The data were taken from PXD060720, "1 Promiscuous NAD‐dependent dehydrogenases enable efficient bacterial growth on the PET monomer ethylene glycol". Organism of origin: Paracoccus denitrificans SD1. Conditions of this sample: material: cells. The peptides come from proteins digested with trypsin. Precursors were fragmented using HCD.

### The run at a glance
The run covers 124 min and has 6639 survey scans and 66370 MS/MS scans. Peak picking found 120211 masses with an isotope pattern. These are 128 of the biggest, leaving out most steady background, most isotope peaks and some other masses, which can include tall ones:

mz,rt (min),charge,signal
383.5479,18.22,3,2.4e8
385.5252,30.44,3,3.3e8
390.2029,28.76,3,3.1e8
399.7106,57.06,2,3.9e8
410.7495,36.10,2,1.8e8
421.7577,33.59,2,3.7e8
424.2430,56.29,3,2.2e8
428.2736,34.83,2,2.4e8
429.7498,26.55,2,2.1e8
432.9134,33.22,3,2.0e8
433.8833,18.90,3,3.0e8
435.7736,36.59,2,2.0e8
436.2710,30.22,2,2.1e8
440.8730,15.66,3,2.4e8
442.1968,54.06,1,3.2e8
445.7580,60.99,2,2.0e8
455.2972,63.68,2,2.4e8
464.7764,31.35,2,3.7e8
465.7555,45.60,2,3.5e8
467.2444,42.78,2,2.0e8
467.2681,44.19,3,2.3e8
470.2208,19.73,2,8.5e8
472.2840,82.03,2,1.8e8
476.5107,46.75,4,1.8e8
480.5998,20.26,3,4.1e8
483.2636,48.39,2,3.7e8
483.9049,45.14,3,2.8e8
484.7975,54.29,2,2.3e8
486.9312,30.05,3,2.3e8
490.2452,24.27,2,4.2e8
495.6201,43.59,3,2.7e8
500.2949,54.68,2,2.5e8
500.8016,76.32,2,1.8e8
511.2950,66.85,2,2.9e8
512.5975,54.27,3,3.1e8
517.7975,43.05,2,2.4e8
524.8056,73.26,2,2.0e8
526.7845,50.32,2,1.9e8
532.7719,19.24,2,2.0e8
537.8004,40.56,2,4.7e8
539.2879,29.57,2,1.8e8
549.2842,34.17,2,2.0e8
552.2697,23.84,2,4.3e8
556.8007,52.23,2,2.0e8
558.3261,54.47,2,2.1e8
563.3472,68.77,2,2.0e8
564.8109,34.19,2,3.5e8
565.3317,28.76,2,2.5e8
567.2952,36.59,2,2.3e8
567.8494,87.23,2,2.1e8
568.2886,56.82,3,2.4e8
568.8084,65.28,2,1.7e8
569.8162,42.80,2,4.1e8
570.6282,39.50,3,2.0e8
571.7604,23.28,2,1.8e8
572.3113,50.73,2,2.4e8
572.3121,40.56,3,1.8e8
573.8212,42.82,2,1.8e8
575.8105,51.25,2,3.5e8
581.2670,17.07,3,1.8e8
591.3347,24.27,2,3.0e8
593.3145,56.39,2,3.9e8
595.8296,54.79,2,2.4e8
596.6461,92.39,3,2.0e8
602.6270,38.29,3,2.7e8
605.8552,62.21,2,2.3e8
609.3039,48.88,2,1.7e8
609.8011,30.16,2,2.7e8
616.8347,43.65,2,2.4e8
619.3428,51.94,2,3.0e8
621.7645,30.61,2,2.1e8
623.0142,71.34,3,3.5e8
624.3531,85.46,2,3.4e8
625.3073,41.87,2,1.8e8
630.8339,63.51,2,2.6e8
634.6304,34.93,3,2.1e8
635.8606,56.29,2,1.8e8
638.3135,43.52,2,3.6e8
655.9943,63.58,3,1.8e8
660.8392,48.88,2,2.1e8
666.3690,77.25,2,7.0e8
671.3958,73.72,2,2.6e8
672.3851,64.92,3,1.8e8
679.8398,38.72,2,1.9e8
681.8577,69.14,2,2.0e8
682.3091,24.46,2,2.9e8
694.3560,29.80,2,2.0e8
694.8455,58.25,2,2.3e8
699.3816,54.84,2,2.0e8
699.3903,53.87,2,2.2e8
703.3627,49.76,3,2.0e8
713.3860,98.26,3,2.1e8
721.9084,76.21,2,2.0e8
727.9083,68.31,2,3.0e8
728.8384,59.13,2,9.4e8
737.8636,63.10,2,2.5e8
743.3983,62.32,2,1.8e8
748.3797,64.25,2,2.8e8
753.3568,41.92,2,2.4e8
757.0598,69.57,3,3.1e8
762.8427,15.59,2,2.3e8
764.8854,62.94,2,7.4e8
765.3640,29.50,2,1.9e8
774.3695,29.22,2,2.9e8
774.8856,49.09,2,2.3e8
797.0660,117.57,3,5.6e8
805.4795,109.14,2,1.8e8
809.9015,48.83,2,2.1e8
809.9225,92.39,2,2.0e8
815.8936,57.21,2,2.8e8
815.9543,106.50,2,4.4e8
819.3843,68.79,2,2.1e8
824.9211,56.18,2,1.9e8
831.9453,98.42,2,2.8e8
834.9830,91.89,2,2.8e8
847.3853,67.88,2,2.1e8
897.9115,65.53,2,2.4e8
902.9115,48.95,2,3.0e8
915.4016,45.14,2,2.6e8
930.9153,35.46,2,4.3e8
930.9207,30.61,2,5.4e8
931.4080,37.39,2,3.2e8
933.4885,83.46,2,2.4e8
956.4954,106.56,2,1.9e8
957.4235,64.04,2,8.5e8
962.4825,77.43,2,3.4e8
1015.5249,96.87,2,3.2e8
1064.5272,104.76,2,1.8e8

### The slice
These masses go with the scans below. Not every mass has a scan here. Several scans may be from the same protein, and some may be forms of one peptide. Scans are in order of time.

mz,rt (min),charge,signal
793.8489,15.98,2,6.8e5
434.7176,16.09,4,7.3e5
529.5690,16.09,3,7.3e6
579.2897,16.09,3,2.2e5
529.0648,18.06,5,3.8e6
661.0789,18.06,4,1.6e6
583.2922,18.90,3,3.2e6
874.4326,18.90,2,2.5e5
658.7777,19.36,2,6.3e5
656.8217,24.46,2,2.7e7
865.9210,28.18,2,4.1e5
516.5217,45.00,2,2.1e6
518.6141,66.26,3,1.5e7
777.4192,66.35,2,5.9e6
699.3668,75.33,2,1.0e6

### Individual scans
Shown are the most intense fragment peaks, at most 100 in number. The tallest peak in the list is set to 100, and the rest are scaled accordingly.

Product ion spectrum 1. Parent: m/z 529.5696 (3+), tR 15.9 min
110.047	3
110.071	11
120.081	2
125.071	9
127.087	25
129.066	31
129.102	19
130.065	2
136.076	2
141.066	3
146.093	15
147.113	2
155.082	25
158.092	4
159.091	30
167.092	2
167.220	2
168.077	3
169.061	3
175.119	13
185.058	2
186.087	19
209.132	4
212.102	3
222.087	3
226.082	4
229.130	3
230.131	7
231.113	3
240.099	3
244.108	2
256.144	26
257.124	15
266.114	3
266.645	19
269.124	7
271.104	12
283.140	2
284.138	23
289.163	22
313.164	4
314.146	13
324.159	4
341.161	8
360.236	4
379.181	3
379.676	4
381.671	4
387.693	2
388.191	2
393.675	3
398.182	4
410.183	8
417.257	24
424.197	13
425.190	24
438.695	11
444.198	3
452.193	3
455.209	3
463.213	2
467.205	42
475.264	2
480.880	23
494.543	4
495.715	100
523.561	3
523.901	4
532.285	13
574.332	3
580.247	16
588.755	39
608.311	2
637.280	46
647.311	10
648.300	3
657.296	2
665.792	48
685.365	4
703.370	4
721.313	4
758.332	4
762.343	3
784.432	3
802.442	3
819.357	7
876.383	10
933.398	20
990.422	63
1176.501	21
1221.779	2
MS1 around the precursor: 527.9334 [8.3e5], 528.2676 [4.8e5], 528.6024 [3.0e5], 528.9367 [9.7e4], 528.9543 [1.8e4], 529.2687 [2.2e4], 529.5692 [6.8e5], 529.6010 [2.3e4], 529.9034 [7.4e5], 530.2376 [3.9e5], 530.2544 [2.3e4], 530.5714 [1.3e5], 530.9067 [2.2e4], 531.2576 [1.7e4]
Suggested sequence: AGQGPWGGGGDDDKGGR
Assignment confidence: secure
Competing matches: none close
Source protein: Protein HflK (Pden_3670, A1B893)
Interpreted peaks: 127.087 int GP-CO | 129.066 b2 | 155.082 int GP | 158.092 y1-NH3 | 159.091 Imm-W | 175.119 y1 | 186.087 int GQ | 209.132 y4(2+) | 229.130 a3 | 240.099 b3-NH3 | 244.108 int WG | 256.144 int PW-CO | 257.124 b3 | 266.645 y5(2+) | 283.140 int QGP | 284.138 int PW | 289.163 y3 | 314.146 b4 | 324.159 y6(2+) | 341.161 int GPW | 381.671 y7(2+) | 398.182 int GPWG | 410.183 y8(2+) | 417.257 y4 | 438.695 y9(2+) | 444.198 y14(3+) | 467.205 y10(2+) | 495.715 y11(2+) | 523.561 parent-H2O(3+) | 532.285 y5 | 580.247 b6-NH3 | 588.755 y12(2+) | 637.280 y13(2+) | 647.311 y6 | 665.792 y14(2+) | 721.313 y15-NH3(2+) | 758.332 y16(2+) | 762.343 y7 | 819.357 y8 | 876.383 y9 | 933.398 y10 | 990.422 y11 | 1176.501 y12

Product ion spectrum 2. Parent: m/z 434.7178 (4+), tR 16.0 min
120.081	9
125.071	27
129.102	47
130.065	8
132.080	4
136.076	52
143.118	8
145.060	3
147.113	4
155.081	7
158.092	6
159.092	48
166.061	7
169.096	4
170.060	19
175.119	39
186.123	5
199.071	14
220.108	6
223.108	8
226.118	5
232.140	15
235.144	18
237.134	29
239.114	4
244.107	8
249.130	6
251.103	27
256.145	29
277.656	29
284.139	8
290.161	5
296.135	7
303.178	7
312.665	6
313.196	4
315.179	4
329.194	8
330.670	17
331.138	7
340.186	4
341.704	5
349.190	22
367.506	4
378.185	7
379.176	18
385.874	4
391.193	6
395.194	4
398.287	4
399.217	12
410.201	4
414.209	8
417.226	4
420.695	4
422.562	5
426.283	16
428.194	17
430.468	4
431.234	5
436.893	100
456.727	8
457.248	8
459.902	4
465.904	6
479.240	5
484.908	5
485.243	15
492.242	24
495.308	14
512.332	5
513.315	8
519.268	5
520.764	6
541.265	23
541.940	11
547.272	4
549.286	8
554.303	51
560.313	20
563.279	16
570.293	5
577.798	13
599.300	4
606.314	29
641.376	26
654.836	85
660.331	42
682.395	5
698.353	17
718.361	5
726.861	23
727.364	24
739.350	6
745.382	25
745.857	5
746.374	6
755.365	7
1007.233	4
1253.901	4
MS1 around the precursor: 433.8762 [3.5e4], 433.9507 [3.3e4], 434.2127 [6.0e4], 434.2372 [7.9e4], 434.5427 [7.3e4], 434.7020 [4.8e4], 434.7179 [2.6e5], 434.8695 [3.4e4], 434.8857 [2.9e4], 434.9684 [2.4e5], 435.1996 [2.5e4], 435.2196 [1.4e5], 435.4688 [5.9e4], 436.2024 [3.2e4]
Suggested sequence: PWGSPGGGKDDKPQGPR
Assignment confidence: secure
Competing matches: none close
Source protein: Protein HflK (Pden_3670, A1B893)
Interpreted peaks: 145.060 int GS | 155.081 int PG | 158.092 y1-NH3 | 159.092 Imm-W | 175.119 y1 | 186.123 int GK | 226.118 int PQ | 244.107 int WG | 256.145 a2 | 277.656 y5(2+) | 284.139 b2 | 329.194 y3 | 331.138 int WGS | 341.704 y6(2+) | 399.217 y7(2+) | 428.194 b4 | 430.468 parent-NH3(4+) | 436.893 y13(3+) | 456.727 y8(2+) | 457.248 y4 | 465.904 y14(3+) | 484.908 y15(3+) | 549.286 y10(2+) | 554.303 y5 | 577.798 y11(2+) | 606.314 y12(2+) | 654.836 y13(2+) | 682.395 y6 | 698.353 y14(2+) | 726.861 y15(2+) | 727.364 y15(2+) 13C

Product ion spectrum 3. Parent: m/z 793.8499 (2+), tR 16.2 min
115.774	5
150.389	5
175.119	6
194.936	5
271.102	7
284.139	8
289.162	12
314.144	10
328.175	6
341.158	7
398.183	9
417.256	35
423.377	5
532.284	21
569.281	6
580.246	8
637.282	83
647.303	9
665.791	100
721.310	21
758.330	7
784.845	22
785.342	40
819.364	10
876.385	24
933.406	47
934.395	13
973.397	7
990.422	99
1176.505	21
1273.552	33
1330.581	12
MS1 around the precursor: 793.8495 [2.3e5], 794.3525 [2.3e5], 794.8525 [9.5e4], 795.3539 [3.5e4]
Same neutral mass as scan 1, at another charge and at about the same time. Shared peaks include scan 1's y8, y9, y10, y11, y12, y13(2+), y14(2+) and y16(2+).
Suggested sequence: AGQGPWGGGGDDDKGGR
Assignment confidence: secure
Competing matches: none close
Source protein: Protein HflK (Pden_3670, A1B893)
Interpreted peaks: 175.119 y1 | 284.139 int PW | 289.162 y3 | 314.144 b4 | 398.183 int GPWG | 417.256 y4 | 532.284 y5 | 580.246 b6-NH3 | 637.282 y13(2+) | 647.303 y6 | 665.791 y14(2+) | 721.310 y15-NH3(2+) | 758.330 y16(2+) | 784.845 parent-H2O(2+) | 785.342 parent-NH3(2+) | 819.364 y8 | 876.385 y9 | 933.406 y10 | 973.397 y11-NH3 | 990.422 y11 | 1176.505 y12 | 1273.552 y13 | 1330.581 y14

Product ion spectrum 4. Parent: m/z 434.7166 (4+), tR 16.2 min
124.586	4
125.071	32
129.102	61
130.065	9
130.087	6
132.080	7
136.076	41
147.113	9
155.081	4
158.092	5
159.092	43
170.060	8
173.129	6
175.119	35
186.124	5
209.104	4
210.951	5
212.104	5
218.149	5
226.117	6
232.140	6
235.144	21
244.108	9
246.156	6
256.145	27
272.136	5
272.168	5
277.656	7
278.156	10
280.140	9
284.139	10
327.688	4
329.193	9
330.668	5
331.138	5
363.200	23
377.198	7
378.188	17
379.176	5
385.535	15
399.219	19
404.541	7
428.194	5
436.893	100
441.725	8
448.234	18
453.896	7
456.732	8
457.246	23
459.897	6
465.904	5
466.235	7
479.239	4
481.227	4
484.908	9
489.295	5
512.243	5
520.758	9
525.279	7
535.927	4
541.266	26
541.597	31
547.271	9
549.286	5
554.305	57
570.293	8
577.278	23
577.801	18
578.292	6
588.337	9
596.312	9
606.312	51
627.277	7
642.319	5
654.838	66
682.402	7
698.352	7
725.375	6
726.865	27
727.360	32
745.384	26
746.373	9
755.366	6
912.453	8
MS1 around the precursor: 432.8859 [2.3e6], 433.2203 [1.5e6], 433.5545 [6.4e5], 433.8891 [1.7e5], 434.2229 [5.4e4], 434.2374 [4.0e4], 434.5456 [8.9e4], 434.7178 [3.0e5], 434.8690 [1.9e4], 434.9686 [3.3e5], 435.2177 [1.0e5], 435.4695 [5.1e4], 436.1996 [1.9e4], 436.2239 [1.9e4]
Same precursor as scan 2 and at about the same time. Recurring here: scan 2's y11(2+), y12(2+), y13(2+), y13(3+), y14(2+), y14(3+), y15(2+) and y15(3+).
Suggested sequence: PWGSPGGGKDDKPQGPR
Assignment confidence: secure
Competing matches: none close
Source protein: Protein HflK (Pden_3670, A1B893)
Interpreted peaks: 155.081 int PG | 158.092 y1-NH3 | 159.092 Imm-W | 175.119 y1 | 186.124 int GK | 212.104 int PGG | 226.117 int PQ | 244.108 int WG | 256.145 a2 | 272.168 y2 | 277.656 y5(2+) | 284.139 b2 | 329.193 y3 | 331.138 int WGS | 385.535 y11(3+) | 399.219 y7(2+) | 404.541 y12(3+) | 428.194 b4 | 436.893 y13(3+) | 456.732 y8(2+) | 457.246 y4 | 465.904 y14(3+) | 466.235 y14(3+) 13C | 484.908 y15(3+) | 512.243 int PGGGKD | 549.286 y10(2+) | 554.305 y5 | 577.801 y11(2+) | 606.312 y12(2+) | 654.838 y13(2+) | 682.402 y6 | 698.352 y14(2+) | 726.865 y15(2+) | 727.360 y15(2+) 13C | 912.453 y8

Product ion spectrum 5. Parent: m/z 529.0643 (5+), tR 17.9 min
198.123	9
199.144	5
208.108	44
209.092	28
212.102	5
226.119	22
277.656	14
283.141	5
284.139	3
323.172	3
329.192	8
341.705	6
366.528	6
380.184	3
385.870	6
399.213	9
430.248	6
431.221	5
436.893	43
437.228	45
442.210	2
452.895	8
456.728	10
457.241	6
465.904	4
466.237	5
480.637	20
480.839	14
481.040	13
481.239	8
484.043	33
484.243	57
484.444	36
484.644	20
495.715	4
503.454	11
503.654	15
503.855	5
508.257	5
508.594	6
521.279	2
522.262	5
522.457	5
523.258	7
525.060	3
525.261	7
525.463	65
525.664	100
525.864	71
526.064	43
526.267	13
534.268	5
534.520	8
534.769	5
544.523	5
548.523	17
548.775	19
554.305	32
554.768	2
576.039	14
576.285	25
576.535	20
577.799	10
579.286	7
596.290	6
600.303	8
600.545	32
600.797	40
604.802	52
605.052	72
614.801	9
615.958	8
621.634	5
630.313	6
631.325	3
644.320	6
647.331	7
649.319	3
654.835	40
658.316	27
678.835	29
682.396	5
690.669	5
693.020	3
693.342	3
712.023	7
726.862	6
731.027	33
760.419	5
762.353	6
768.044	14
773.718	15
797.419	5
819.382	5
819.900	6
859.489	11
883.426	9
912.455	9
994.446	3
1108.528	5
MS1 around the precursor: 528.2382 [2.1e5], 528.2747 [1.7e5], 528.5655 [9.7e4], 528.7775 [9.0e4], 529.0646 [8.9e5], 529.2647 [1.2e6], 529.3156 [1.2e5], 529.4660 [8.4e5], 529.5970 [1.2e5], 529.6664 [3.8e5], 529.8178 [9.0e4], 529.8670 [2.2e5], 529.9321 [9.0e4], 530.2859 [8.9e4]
Against scan 2, this peptide measures about 905.44 Da heavier. The peaks in common include scan 2's y6(2+), y7(2+), y8(2+), y11(2+), y13(2+), y13(3+), y14(3+) and y15(2+).
Suggested sequence: QPPQGGGQRPWGSPGGGKDDKPQGPR
Assignment confidence: secure
Competing matches: none close
Source protein: Protein HflK (Pden_3670, A1B893)
Interpreted peaks: 198.123 a2 | 208.108 b2-H2O | 209.092 b2-NH3 | 212.102 int PGG | 226.119 b2 | 277.656 y5(2+) | 283.141 int PQG | 323.172 b3 | 329.192 y3 | 341.705 y6(2+) | 366.528 y10(3+) | 399.213 y7(2+) | 436.893 y13(3+) | 437.228 y13(3+) 13C | 456.728 y8(2+) | 465.904 y14(3+) | 466.237 y14(3+) 13C | 484.043 y24(5+) | 484.243 y24(5+) 13C | 484.444 y24(5+) 13C2 | 484.644 y24(5+) 13C3 | 503.454 y25(5+) | 503.654 y25(5+) 13C | 503.855 y25(5+) 13C2 | 508.257 b5 | 525.463 parent-H2O(5+) | 525.664 parent-NH3(5+) | 525.864 parent-NH3(5+) 13C | 526.064 parent-NH3(5+) 13C2 | 526.267 parent-NH3(5+) 13C3 | 554.305 y5 | 577.799 y11(2+) | 579.286 y17(3+) | 614.801 b12-H2O(2+) | 631.325 y18(3+) | 654.835 y13(2+) | 658.316 b13-H2O(2+) | 682.396 y6 | 693.020 y20(3+) | 712.023 y21(3+) | 726.862 y15(2+) | 731.027 y22(3+) | 773.718 y23(3+) | 797.419 y7 | 819.900 y16(2+) | 912.455 y8

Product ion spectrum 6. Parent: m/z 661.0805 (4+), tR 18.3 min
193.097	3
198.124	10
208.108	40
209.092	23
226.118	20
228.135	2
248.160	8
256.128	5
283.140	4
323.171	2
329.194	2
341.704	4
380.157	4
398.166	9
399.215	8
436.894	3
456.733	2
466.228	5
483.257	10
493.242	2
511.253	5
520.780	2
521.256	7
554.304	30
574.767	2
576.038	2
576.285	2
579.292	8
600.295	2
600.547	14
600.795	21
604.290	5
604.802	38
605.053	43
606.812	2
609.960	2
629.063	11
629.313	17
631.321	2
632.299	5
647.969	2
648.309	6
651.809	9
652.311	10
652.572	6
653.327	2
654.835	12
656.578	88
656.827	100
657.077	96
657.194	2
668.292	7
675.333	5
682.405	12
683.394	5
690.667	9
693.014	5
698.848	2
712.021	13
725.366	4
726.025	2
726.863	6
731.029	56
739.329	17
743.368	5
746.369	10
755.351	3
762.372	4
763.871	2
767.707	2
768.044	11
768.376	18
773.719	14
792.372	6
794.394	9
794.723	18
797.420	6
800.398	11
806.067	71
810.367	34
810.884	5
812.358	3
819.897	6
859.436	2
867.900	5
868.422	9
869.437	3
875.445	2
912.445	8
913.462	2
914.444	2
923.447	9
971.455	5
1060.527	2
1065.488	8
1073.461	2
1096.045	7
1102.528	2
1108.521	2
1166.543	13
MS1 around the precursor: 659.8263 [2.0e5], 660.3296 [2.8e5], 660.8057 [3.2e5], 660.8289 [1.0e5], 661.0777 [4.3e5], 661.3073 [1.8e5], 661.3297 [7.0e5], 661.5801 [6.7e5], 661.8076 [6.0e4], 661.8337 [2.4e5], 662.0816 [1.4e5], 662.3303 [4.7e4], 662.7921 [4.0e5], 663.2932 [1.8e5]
The same neutral mass as scan 5, at another charge and at about the same time. Shared peaks include that scan's y15(2+), y16(2+), y17(3+), y18(3+), y20(3+), y21(3+), y22(3+) and y23(3+).
Suggested sequence: QPPQGGGQRPWGSPGGGKDDKPQGPR
Assignment confidence: secure
Competing matches: none close
Source protein: Protein HflK (Pden_3670, A1B893)
Interpreted peaks: 198.124 a2 | 208.108 b2-H2O | 209.092 b2-NH3 | 226.118 b2 | 228.135 y6(3+) | 283.140 int PQG | 323.171 b3 | 329.194 y3 | 341.704 y6(2+) | 399.215 y7(2+) | 436.894 y13(3+) | 456.733 y8(2+) | 493.242 b10-H2O(2+) | 520.780 y9(2+) | 554.304 y5 | 579.292 y17(3+) | 604.290 b7-H2O | 604.802 y24(4+) | 605.053 y24(4+) 13C | 629.063 y25(4+) | 629.313 y25(4+) 13C | 631.321 y18(3+) | 654.835 y13(2+) | 656.578 parent-H2O(4+) | 656.827 parent-NH3(4+) | 657.077 parent-NH3(4+) 13C | 682.405 y6 | 693.014 y20(3+) | 712.021 y21(3+) | 726.863 y15(2+) | 731.029 y22(3+) | 763.871 b16-H2O(2+) | 773.719 y23(3+) | 792.372 b17-H2O(2+) | 797.420 y7 | 806.067 y24(3+) | 810.884 y16-H2O(2+) | 819.897 y16(2+) | 859.436 y17-H2O(2+) | 868.422 y17(2+) | 912.445 y8 | 914.444 b19-NH3(2+) | 971.455 b20-H2O(2+) | 1096.045 y22(2+)

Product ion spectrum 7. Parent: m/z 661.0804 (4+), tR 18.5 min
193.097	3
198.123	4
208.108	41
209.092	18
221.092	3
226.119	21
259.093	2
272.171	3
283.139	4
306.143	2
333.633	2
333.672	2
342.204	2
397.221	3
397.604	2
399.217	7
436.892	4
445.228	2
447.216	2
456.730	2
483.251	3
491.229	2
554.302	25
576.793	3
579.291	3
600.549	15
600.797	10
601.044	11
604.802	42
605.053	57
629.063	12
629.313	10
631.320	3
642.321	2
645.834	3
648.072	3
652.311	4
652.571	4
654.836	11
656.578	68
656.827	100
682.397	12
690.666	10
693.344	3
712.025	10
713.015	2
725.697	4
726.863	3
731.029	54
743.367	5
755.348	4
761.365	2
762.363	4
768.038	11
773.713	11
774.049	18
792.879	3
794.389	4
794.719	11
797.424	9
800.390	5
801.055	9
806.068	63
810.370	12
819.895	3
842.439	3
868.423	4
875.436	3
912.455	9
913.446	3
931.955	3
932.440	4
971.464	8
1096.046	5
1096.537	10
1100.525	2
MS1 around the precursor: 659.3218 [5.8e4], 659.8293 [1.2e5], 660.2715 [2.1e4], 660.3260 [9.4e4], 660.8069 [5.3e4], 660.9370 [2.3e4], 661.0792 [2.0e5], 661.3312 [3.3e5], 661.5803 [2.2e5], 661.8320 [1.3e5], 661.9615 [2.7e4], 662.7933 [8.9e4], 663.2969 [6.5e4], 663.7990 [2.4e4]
Same precursor as scan 6 and at about the same time. Recurring here: that scan's y18(3+), y21(3+), y22(2+), y22(3+), y23(3+), y24(3+), y24(4+) and y25(4+).
Suggested sequence: QPPQGGGQRPWGSPGGGKDDKPQGPR
Assignment confidence: secure
Competing matches: none close
Source protein: Protein HflK (Pden_3670, A1B893)
Interpreted peaks: 198.123 a2 | 208.108 b2-H2O | 209.092 b2-NH3 | 226.119 b2 | 272.171 y2 | 283.139 int PQG | 306.143 b3-NH3 | 397.221 int PGGGK | 399.217 y7(2+) | 436.892 y13(3+) | 456.730 y8(2+) | 491.229 b5-NH3 | 554.302 y5 | 579.291 y17(3+) | 604.802 y24(4+) | 605.053 y24(4+) 13C | 629.063 y25(4+) | 629.313 y25(4+) 13C | 631.320 y18(3+) | 645.834 y13-H2O(2+) | 654.836 y13(2+) | 656.578 parent-H2O(4+) | 656.827 parent-NH3(4+) | 682.397 y6 | 712.025 y21(3+) | 726.863 y15(2+) | 731.029 y22(3+) | 773.713 y23(3+) | 774.049 y23(3+) 13C | 792.879 b17-NH3(2+) | 797.424 y7 | 806.068 y24(3+) | 819.895 y16(2+) | 868.423 y17(2+) | 912.455 y8 | 971.464 b20-H2O(2+) | 1096.046 y22(2+)

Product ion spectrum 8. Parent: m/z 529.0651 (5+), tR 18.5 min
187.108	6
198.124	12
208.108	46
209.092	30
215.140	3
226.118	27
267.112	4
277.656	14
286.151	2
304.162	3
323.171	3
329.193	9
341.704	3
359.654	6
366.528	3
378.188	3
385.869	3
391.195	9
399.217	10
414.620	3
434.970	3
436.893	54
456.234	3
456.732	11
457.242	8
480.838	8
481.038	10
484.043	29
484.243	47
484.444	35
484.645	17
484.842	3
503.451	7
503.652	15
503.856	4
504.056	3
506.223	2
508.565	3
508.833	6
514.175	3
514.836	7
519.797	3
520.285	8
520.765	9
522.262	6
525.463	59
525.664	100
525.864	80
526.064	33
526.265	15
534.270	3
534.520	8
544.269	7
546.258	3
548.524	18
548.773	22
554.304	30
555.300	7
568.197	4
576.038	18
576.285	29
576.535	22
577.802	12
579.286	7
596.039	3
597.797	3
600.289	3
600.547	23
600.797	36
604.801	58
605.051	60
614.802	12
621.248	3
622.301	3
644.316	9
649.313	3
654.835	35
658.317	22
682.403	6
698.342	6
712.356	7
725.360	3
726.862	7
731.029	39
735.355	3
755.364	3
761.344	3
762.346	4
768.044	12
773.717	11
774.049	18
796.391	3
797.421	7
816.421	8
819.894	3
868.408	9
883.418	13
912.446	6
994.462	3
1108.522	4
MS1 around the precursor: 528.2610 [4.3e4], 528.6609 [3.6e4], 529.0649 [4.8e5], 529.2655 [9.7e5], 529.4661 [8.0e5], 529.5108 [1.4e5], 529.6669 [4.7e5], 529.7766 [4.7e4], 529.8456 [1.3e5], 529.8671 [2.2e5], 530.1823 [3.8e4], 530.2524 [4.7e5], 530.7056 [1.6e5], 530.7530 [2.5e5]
The same neutral mass as scan 7, at another charge and at about the same time. Shared peaks include that scan's y8(2+), y13(2+), y13(3+), y15(2+), y16(2+), y17(3+), y22(3+) and y23(3+).
Suggested sequence: QPPQGGGQRPWGSPGGGKDDKPQGPR
Assignment confidence: secure
Competing matches: none close
Source protein: Protein HflK (Pden_3670, A1B893)
Interpreted peaks: 198.124 a2 | 208.108 b2-H2O | 209.092 b2-NH3 | 226.118 b2 | 277.656 y5(2+) | 323.171 b3 | 329.193 y3 | 341.704 y6(2+) | 366.528 y10(3+) | 399.217 y7(2+) | 436.893 y13(3+) | 456.732 y8(2+) | 484.043 y24(5+) | 484.243 y24(5+) 13C | 484.444 y24(5+) 13C2 | 484.645 y24(5+) 13C3 | 503.451 y25(5+) | 503.652 y25(5+) 13C | 503.856 y25(5+) 13C2 | 504.056 y25(5+) 13C3 | 525.463 parent-H2O(5+) | 525.664 parent-NH3(5+) | 525.864 parent-NH3(5+) 13C | 526.064 parent-NH3(5+) 13C2 | 526.265 parent-NH3(5+) 13C3 | 554.304 y5 | 577.802 y11(2+) | 579.286 y17(3+) | 597.797 y12-NH3(2+) | 614.802 b12-H2O(2+) | 622.301 b7 | 654.835 y13(2+) | 658.317 b13-H2O(2+) | 682.403 y6 | 726.862 y15(2+) | 731.029 y22(3+) | 735.355 b15-H2O(2+) | 773.717 y23(3+) | 774.049 y23(3+) 13C | 797.421 y7 | 819.894 y16(2+) | 912.446 y8

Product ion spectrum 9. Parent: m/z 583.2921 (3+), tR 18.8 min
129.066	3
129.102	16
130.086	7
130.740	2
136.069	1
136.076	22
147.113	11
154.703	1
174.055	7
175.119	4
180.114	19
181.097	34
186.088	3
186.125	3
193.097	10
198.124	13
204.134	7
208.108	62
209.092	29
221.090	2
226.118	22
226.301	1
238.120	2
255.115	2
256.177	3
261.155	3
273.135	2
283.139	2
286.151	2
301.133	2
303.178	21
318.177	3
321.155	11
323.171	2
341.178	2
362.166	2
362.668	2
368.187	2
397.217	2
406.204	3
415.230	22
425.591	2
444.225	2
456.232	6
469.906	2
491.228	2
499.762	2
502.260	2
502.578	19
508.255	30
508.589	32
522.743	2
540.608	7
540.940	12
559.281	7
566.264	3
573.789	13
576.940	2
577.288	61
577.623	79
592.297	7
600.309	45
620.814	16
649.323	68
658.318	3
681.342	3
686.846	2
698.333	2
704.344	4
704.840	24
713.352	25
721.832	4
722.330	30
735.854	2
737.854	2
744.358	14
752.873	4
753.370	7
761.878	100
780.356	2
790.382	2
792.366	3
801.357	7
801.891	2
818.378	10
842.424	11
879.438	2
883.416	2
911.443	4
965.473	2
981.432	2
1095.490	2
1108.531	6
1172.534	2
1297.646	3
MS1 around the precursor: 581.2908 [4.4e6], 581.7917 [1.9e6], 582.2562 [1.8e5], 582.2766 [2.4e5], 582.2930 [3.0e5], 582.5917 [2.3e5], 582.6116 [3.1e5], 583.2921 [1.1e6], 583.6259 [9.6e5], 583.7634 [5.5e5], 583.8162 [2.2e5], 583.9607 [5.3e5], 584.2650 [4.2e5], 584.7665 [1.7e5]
Compared with scan 5, this peptide measures about 893.43 Da lighter. The peaks in common include scan 5's b2, b3 and b5.
Suggested sequence: QPPQGGGQRPWGSPGGGK
Assignment confidence: secure
Competing matches: none close
Source protein: Protein HflK (Pden_3670, A1B893)
Interpreted peaks: 129.102 y1-H2O | 130.086 y1-NH3 | 147.113 y1 | 186.088 int QG | 186.125 y2-H2O | 198.124 a2 | 204.134 y2 | 208.108 b2-H2O | 209.092 b2-NH3 | 226.118 b2 | 261.155 y3 | 283.139 int PQG | 318.177 y4 | 323.171 b3 | 415.230 y5 | 491.228 b5-NH3 | 499.762 y10(2+) | 502.260 y6 | 508.255 b5 | 540.608 y17(3+) | 540.940 y17(3+) 13C | 559.281 y7 | 577.288 parent-H2O(3+) | 577.623 parent-NH3(3+) | 592.297 y12(2+) | 620.814 y13(2+) | 649.323 y14(2+) | 658.318 b13-H2O(2+) | 704.344 y15-H2O(2+) | 704.840 y15-NH3(2+) | 713.352 y15(2+) | 735.854 b15-NH3(2+) | 744.358 b15(2+) | 752.873 y16-H2O(2+) | 753.370 y16-NH3(2+) | 761.878 y16(2+) | 801.891 y17-NH3(2+) | 842.424 y9 | 1297.646 y14

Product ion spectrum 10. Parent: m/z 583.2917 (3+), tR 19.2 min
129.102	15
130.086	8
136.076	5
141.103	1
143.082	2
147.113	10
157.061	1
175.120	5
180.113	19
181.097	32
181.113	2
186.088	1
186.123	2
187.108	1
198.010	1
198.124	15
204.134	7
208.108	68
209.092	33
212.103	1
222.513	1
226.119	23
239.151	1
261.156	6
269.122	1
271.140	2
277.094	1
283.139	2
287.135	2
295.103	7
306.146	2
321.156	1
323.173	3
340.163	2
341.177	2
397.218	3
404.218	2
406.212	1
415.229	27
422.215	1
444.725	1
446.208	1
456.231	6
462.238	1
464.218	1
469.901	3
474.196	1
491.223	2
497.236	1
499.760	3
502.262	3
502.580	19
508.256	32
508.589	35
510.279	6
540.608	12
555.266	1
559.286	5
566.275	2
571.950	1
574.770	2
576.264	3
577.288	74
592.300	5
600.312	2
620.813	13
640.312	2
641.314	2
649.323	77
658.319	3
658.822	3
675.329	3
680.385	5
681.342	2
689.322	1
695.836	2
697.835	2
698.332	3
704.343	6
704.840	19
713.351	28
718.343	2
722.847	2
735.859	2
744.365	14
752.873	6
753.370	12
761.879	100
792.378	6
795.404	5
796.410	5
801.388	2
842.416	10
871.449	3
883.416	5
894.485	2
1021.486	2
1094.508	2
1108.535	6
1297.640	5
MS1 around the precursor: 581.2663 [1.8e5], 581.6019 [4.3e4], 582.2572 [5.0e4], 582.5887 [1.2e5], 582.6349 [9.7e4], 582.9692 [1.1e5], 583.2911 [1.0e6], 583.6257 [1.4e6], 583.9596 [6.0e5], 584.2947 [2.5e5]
The same precursor as scan 9 and at about the same time. The peaks in common include that scan's y10(2+), y12(2+), y13(2+), y14, y14(2+), y15(2+), y16(2+) and y17(3+).
Suggested sequence: QPPQGGGQRPWGSPGGGK
Assignment confidence: secure
Competing matches: none close
Source protein: Protein HflK (Pden_3670, A1B893)
Interpreted peaks: 129.102 y1-H2O | 130.086 y1-NH3 | 147.113 y1 | 186.088 int QG | 186.123 y2-H2O | 187.108 y2-NH3 | 198.124 a2 | 204.134 y2 | 208.108 b2-H2O | 209.092 b2-NH3 | 212.103 int PGG | 226.119 b2 | 261.156 y3 | 271.140 y7-H2O(2+) | 283.139 int PQG | 306.146 b3-NH3 | 323.173 b3 | 340.163 int PQGG | 415.229 y5 | 444.725 b9-H2O(2+) | 491.223 b5-NH3 | 499.760 y10(2+) | 502.262 y6 | 508.256 b5 | 540.608 y17(3+) | 559.286 y7 | 577.288 parent-H2O(3+) | 592.300 y12(2+) | 620.813 y13(2+) | 640.312 y14-H2O(2+) | 649.323 y14(2+) | 658.319 b13-H2O(2+) | 658.822 b13-H2O(2+) 13C | 704.343 y15-H2O(2+) | 704.840 y15-NH3(2+) | 713.351 y15(2+) | 744.365 b15(2+) | 752.873 y16-H2O(2+) | 753.370 y16-NH3(2+) | 761.879 y16(2+) | 792.378 b17-H2O(2+) | 801.388 b17(2+) | 842.416 y9 | 1297.640 y14

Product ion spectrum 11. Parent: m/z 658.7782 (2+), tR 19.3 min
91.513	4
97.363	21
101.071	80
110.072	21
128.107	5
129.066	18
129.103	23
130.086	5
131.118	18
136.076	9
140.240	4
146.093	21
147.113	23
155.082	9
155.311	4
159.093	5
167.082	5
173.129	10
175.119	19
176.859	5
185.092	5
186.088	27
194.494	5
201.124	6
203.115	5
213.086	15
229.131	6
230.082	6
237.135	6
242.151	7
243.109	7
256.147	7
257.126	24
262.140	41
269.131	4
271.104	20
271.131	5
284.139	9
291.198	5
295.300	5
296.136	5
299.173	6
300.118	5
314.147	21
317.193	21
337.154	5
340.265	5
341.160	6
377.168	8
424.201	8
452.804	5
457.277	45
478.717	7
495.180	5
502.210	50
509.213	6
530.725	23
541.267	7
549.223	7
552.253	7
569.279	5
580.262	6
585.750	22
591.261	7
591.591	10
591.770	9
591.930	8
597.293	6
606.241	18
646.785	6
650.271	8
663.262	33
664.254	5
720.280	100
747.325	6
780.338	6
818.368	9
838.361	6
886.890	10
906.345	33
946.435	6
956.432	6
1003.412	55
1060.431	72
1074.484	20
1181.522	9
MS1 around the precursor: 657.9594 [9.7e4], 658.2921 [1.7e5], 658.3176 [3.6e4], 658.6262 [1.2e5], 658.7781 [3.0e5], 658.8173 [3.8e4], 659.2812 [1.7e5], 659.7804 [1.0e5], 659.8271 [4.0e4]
Compared with scan 3, the neutral mass is about 270.14 Da lighter. The peaks in common include that scan's b4. Shifted by that mass: scan 3's y4 to 147.113 (y1 here), y5 to 262.140 (y2 here), y6 to 377.168 (y3 here), y8 to 549.223 (y5 here), y9 to 606.241 (y6 here).
Suggested sequence: AGQGPWGGGGDDDK
Assignment confidence: secure
Competing matches: none close
Source protein: Protein HflK (Pden_3670, A1B893)
Interpreted peaks: 101.071 a2 | 129.066 b2 | 129.103 y1-H2O | 130.086 y1-NH3 | 147.113 y1 | 155.082 int GP | 159.093 Imm-W | 186.088 int GQ | 229.131 a3 | 243.109 int GQG | 256.147 int PW-CO | 257.126 b3 | 262.140 y2 | 284.139 int PW | 296.136 b4-H2O | 314.147 b4 | 341.160 int GPW | 377.168 y3 | 502.210 y10(2+) | 530.725 y11(2+) | 549.223 y5 | 580.262 b6-NH3 | 585.750 y12-H2O(2+) | 606.241 y6 | 650.271 parent-NH3(2+) | 663.262 y7 | 720.280 y8 | 906.345 y9 | 1003.412 y10 | 1060.431 y11
Probable co-eluting peptide: VTPDSYQPEHAGEEDAAR, charge 3, m/z 657.96; its peaks: 175.119 y1 | 201.124 b2 | 317.193 y3 | 747.325 y7 | 818.368 y8 | 1181.522 y11

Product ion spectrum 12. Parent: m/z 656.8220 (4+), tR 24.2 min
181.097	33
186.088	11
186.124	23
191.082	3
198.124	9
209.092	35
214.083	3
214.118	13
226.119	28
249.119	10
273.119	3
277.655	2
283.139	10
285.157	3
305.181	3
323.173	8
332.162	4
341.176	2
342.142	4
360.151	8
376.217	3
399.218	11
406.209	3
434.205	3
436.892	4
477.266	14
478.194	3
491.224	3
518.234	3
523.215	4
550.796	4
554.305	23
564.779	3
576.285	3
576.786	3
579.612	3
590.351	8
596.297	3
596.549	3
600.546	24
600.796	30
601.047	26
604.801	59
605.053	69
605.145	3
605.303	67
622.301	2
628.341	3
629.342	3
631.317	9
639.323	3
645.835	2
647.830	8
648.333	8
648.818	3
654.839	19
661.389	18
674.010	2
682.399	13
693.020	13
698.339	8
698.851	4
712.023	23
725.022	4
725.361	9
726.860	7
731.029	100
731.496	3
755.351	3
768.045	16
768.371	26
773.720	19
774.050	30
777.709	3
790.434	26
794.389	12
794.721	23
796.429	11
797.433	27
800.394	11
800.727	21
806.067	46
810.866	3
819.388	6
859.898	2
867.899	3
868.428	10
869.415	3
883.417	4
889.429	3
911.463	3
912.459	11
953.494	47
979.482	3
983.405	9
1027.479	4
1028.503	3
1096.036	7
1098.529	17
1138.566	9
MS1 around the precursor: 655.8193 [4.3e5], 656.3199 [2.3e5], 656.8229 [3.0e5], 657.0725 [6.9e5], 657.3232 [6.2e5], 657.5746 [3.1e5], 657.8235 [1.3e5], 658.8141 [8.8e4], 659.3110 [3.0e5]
Against scan 5, this peptide measures about 17.03 Da lighter. Recurring here: that scan's y13(2+), y13(3+), y15(2+), y18(3+), y20(3+), y21(3+), y22(3+) and y23(3+). Moved by the same mass: that scan's b2 to 209.092, b5 to 491.224.
Suggested sequence: [Gln->pyro-Glu]-QPPQGGGQRPWGSPGGGKDDKPQGPR
Assignment confidence: secure
Competing matches: none close
Source protein: Protein HflK (Pden_3670, A1B893)
Interpreted peaks: 181.097 a2 | 191.082 b2-H2O | 209.092 b2 | 277.655 y5(2+) | 283.139 int PQG | 323.173 int PPQ | 399.218 y7(2+) | 406.209 a4 | 434.205 b4 | 436.892 y13(3+) | 491.224 b5 | 554.305 y5 | 604.801 y24(4+) | 605.053 y24(4+) 13C | 605.303 y24(4+) 13C2 | 631.317 y18(3+) | 645.835 y13-H2O(2+) | 654.839 y13(2+) | 674.010 y19(3+) | 682.399 y6 | 693.020 y20(3+) | 712.023 y21(3+) | 726.860 y15(2+) | 731.029 y22(3+) | 755.351 b16-H2O(2+) | 773.720 y23(3+) | 774.050 y23(3+) 13C | 797.433 y7 | 806.067 y24(3+) | 868.428 y17(2+) | 889.429 b9 | 912.459 y8 | 1027.479 b21-NH3(2+) | 1096.036 y22(2+)
Probable co-eluting peptide: SSGQYEAITASAK, charge 2, m/z 656.82; its peaks: 305.181 y3 | 360.151 b4 | 376.217 y4 | 477.266 y5 | 523.215 b5 | 590.351 y6 | 661.389 y7 | 790.434 y8 | 953.494 y9

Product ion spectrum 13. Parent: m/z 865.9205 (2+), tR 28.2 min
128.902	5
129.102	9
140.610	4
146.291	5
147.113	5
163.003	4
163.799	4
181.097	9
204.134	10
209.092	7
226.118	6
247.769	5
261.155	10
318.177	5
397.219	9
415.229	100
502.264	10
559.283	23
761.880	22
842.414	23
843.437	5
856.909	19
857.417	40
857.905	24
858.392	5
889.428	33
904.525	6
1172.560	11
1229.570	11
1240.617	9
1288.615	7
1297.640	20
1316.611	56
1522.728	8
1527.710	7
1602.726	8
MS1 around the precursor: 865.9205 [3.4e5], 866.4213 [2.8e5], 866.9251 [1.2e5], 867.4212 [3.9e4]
Relative to scan 10, the neutral mass is about 17.03 Da lighter. Shared peaks include that scan's y2, y3, y5, y6, y7, y9, y14 and y16(2+). Shifted by that mass: scan 10's b2 to 209.092.
Suggested sequence: [Gln->pyro-Glu]-QPPQGGGQRPWGSPGGGK
Assignment confidence: secure
Competing matches: none close
Source protein: Protein HflK (Pden_3670, A1B893)
Interpreted peaks: 129.102 y1-H2O | 147.113 y1 | 181.097 a2 | 204.134 y2 | 209.092 b2 | 226.118 int PQ | 261.155 y3 | 318.177 y4 | 415.229 y5 | 502.264 y6 | 559.283 y7 | 761.880 y16(2+) | 842.414 y9 | 856.909 parent-H2O(2+) | 889.428 b9 | 1172.560 b11 | 1229.570 b12 | 1240.617 y13 | 1288.615 a13 | 1297.640 y14 | 1316.611 b13 | 1527.710 b16

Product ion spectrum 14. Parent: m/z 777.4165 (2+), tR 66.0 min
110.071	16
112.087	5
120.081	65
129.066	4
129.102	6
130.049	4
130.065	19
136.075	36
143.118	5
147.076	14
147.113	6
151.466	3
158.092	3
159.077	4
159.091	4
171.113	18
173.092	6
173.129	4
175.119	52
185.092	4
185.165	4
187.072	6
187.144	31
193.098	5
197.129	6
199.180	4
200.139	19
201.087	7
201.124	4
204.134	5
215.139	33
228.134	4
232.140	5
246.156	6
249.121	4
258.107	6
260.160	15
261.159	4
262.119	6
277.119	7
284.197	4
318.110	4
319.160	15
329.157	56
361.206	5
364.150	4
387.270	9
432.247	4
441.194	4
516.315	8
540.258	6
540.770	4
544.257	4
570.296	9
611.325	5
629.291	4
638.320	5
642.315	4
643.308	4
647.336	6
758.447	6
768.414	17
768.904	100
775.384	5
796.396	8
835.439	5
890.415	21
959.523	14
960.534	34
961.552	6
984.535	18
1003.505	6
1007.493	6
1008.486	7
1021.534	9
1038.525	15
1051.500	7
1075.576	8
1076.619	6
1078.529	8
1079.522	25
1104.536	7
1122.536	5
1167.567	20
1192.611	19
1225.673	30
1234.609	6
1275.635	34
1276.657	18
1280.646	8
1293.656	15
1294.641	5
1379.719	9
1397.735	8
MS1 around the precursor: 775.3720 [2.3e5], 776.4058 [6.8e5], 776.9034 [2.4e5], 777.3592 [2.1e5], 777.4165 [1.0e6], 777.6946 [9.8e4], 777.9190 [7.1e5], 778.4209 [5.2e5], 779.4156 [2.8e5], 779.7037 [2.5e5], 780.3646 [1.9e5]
Suggested sequence: RGDQIPEIEELVR
Assignment confidence: secure
Competing matches: none close
Source protein: Protein HflK (Pden_3670, A1B893)
Interpreted peaks: 112.087 Imm-R-NH3 | 158.092 y1-NH3 | 175.119 y1 | 329.157 b3 | 387.270 y3 | 516.315 y4 | 570.296 b5 | 758.447 y6 | 768.414 parent-H2O(2+) | 768.904 parent-NH3(2+) | 796.396 b7 | 984.535 y8 | 1038.525 b9 | 1167.567 b10 | 1225.673 y10 | 1280.646 b11 | 1379.719 b12 | 1397.735 y12

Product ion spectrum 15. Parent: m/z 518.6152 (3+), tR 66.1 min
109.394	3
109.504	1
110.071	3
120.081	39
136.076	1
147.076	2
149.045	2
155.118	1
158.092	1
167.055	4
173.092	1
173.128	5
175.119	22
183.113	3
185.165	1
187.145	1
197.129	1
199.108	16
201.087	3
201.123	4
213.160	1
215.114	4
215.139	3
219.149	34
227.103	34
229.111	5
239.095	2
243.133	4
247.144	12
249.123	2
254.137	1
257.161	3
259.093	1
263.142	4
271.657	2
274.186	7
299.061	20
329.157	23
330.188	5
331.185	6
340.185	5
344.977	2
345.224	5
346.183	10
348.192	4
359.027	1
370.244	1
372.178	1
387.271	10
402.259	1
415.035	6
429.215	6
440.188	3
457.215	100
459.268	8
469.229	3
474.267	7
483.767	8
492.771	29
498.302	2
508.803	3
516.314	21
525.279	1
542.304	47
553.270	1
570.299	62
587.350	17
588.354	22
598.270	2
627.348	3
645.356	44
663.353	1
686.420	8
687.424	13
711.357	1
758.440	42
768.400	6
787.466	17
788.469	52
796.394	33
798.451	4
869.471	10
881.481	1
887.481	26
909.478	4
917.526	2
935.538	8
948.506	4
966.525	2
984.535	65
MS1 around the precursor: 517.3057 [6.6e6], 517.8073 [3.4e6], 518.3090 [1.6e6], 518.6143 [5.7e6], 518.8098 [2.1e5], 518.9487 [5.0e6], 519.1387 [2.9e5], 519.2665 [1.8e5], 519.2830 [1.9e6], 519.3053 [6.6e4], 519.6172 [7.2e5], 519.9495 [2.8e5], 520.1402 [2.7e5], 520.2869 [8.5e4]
The same neutral mass as scan 14, at another charge and at about the same time. Shared peaks include scan 14's b3, b5, b7, y1, y3, y4, y6 and y8.
Suggested sequence: RGDQIPEIEELVR
Assignment confidence: secure
Competing matches: none close
Source protein: Protein HflK (Pden_3670, A1B893)
Interpreted peaks: 158.092 y1-NH3 | 175.119 y1 | 185.165 int LV-CO | 199.108 int PE-CO | 213.160 int LV | 215.139 int EI-CO | 227.103 int PE | 229.111 b4(2+) | 243.133 int EI | 257.161 y2-NH3 | 259.093 int EE | 274.186 y2 | 329.157 b3 | 340.185 int IPE | 370.244 y3-NH3 | 372.178 int EIE | 387.271 y3 | 440.188 b4-NH3 | 457.215 b4 | 469.229 int PEIE | 483.767 y8-H2O(2+) | 492.771 y8(2+) | 498.302 y4-H2O | 516.314 y4 | 542.304 a5 | 553.270 b5-NH3 | 570.299 b5 | 598.270 int PEIEE | 627.348 y5-H2O | 645.356 y5 | 711.357 int PEIEEL | 758.440 y6 | 768.400 a7 | 796.394 b7 | 869.471 y7-H2O | 881.481 a8 | 887.481 y7 | 909.478 b8 | 966.525 y8-H2O | 984.535 y8

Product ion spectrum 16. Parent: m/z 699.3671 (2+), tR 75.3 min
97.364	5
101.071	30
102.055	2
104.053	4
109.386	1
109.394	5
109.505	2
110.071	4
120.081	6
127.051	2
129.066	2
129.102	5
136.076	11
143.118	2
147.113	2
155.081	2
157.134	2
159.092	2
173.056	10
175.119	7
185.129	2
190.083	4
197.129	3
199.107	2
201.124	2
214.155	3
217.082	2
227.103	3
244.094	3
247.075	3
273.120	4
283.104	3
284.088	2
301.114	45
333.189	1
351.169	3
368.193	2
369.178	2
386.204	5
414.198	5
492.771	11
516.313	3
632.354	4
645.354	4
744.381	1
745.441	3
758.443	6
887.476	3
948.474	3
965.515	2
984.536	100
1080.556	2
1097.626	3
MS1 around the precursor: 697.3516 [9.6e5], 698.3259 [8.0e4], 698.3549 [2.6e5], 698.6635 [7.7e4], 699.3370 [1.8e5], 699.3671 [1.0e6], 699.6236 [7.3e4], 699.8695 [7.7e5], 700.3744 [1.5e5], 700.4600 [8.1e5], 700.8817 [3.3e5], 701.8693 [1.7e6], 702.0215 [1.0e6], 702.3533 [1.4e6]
Against scan 14, the neutral mass is about 156.10 Da lighter. Recurring here: that scan's y1, y4, y6 and y8. Moved by the same mass: that scan's b3 to 173.056 (b2 here), b5 to 414.198 (b4 here).
Suggested sequence: GDQIPEIEELVR
Assignment confidence: secure
Competing matches: none close
Source protein: Protein HflK (Pden_3670, A1B893)
Interpreted peaks: 101.071 Imm-Q | 102.055 Imm-E | 173.056 b2 | 175.119 y1 | 199.107 int PE-CO | 227.103 int PE | 244.094 int DQ | 273.120 a3 | 283.104 b3-H2O | 284.088 b3-NH3 | 301.114 b3 | 386.204 a4 | 414.198 b4 | 492.771 y8(2+) | 516.313 y4 | 645.354 y5 | 758.443 y6 | 887.476 y7 | 984.536 y8 | 1097.626 y9

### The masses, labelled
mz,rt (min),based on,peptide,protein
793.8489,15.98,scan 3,AGQGPWGGGGDDDKGGR,Protein HflK (A1B893)
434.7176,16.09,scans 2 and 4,PWGSPGGGKDDKPQGPR,Protein HflK (A1B893)
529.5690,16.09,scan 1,AGQGPWGGGGDDDKGGR,Protein HflK (A1B893)
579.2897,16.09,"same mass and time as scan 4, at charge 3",PWGSPGGGKDDKPQGPR,Protein HflK (A1B893)
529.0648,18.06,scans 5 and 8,QPPQGGGQRPWGSPGGGKDDKPQGPR,Protein HflK (A1B893)
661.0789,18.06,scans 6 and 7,QPPQGGGQRPWGSPGGGKDDKPQGPR,Protein HflK (A1B893)
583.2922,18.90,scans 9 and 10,QPPQGGGQRPWGSPGGGK,Protein HflK (A1B893)
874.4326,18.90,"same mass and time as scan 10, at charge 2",QPPQGGGQRPWGSPGGGK,Protein HflK (A1B893)
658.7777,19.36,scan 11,AGQGPWGGGGDDDK,Protein HflK (A1B893)
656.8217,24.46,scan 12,[Gln->pyro-Glu]-QPPQGGGQRPWGSPGGGKDDKPQGPR,Protein HflK (A1B893)
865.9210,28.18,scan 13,[Gln->pyro-Glu]-QPPQGGGQRPWGSPGGGK,Protein HflK (A1B893)
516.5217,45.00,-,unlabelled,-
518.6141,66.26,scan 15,RGDQIPEIEELVR,Protein HflK (A1B893)
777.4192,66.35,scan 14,RGDQIPEIEELVR,Protein HflK (A1B893)
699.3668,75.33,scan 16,GDQIPEIEELVR,Protein HflK (A1B893)

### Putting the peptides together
- Scans 1, 2, 3, 4, 5, 6, 7, 8, 9, 10, 11, 12, 13, 14, 15 and 16: 7 peptides of Protein HflK (Pden_3670, A1B893). These scans cover residues 2-57 of its 399 residues.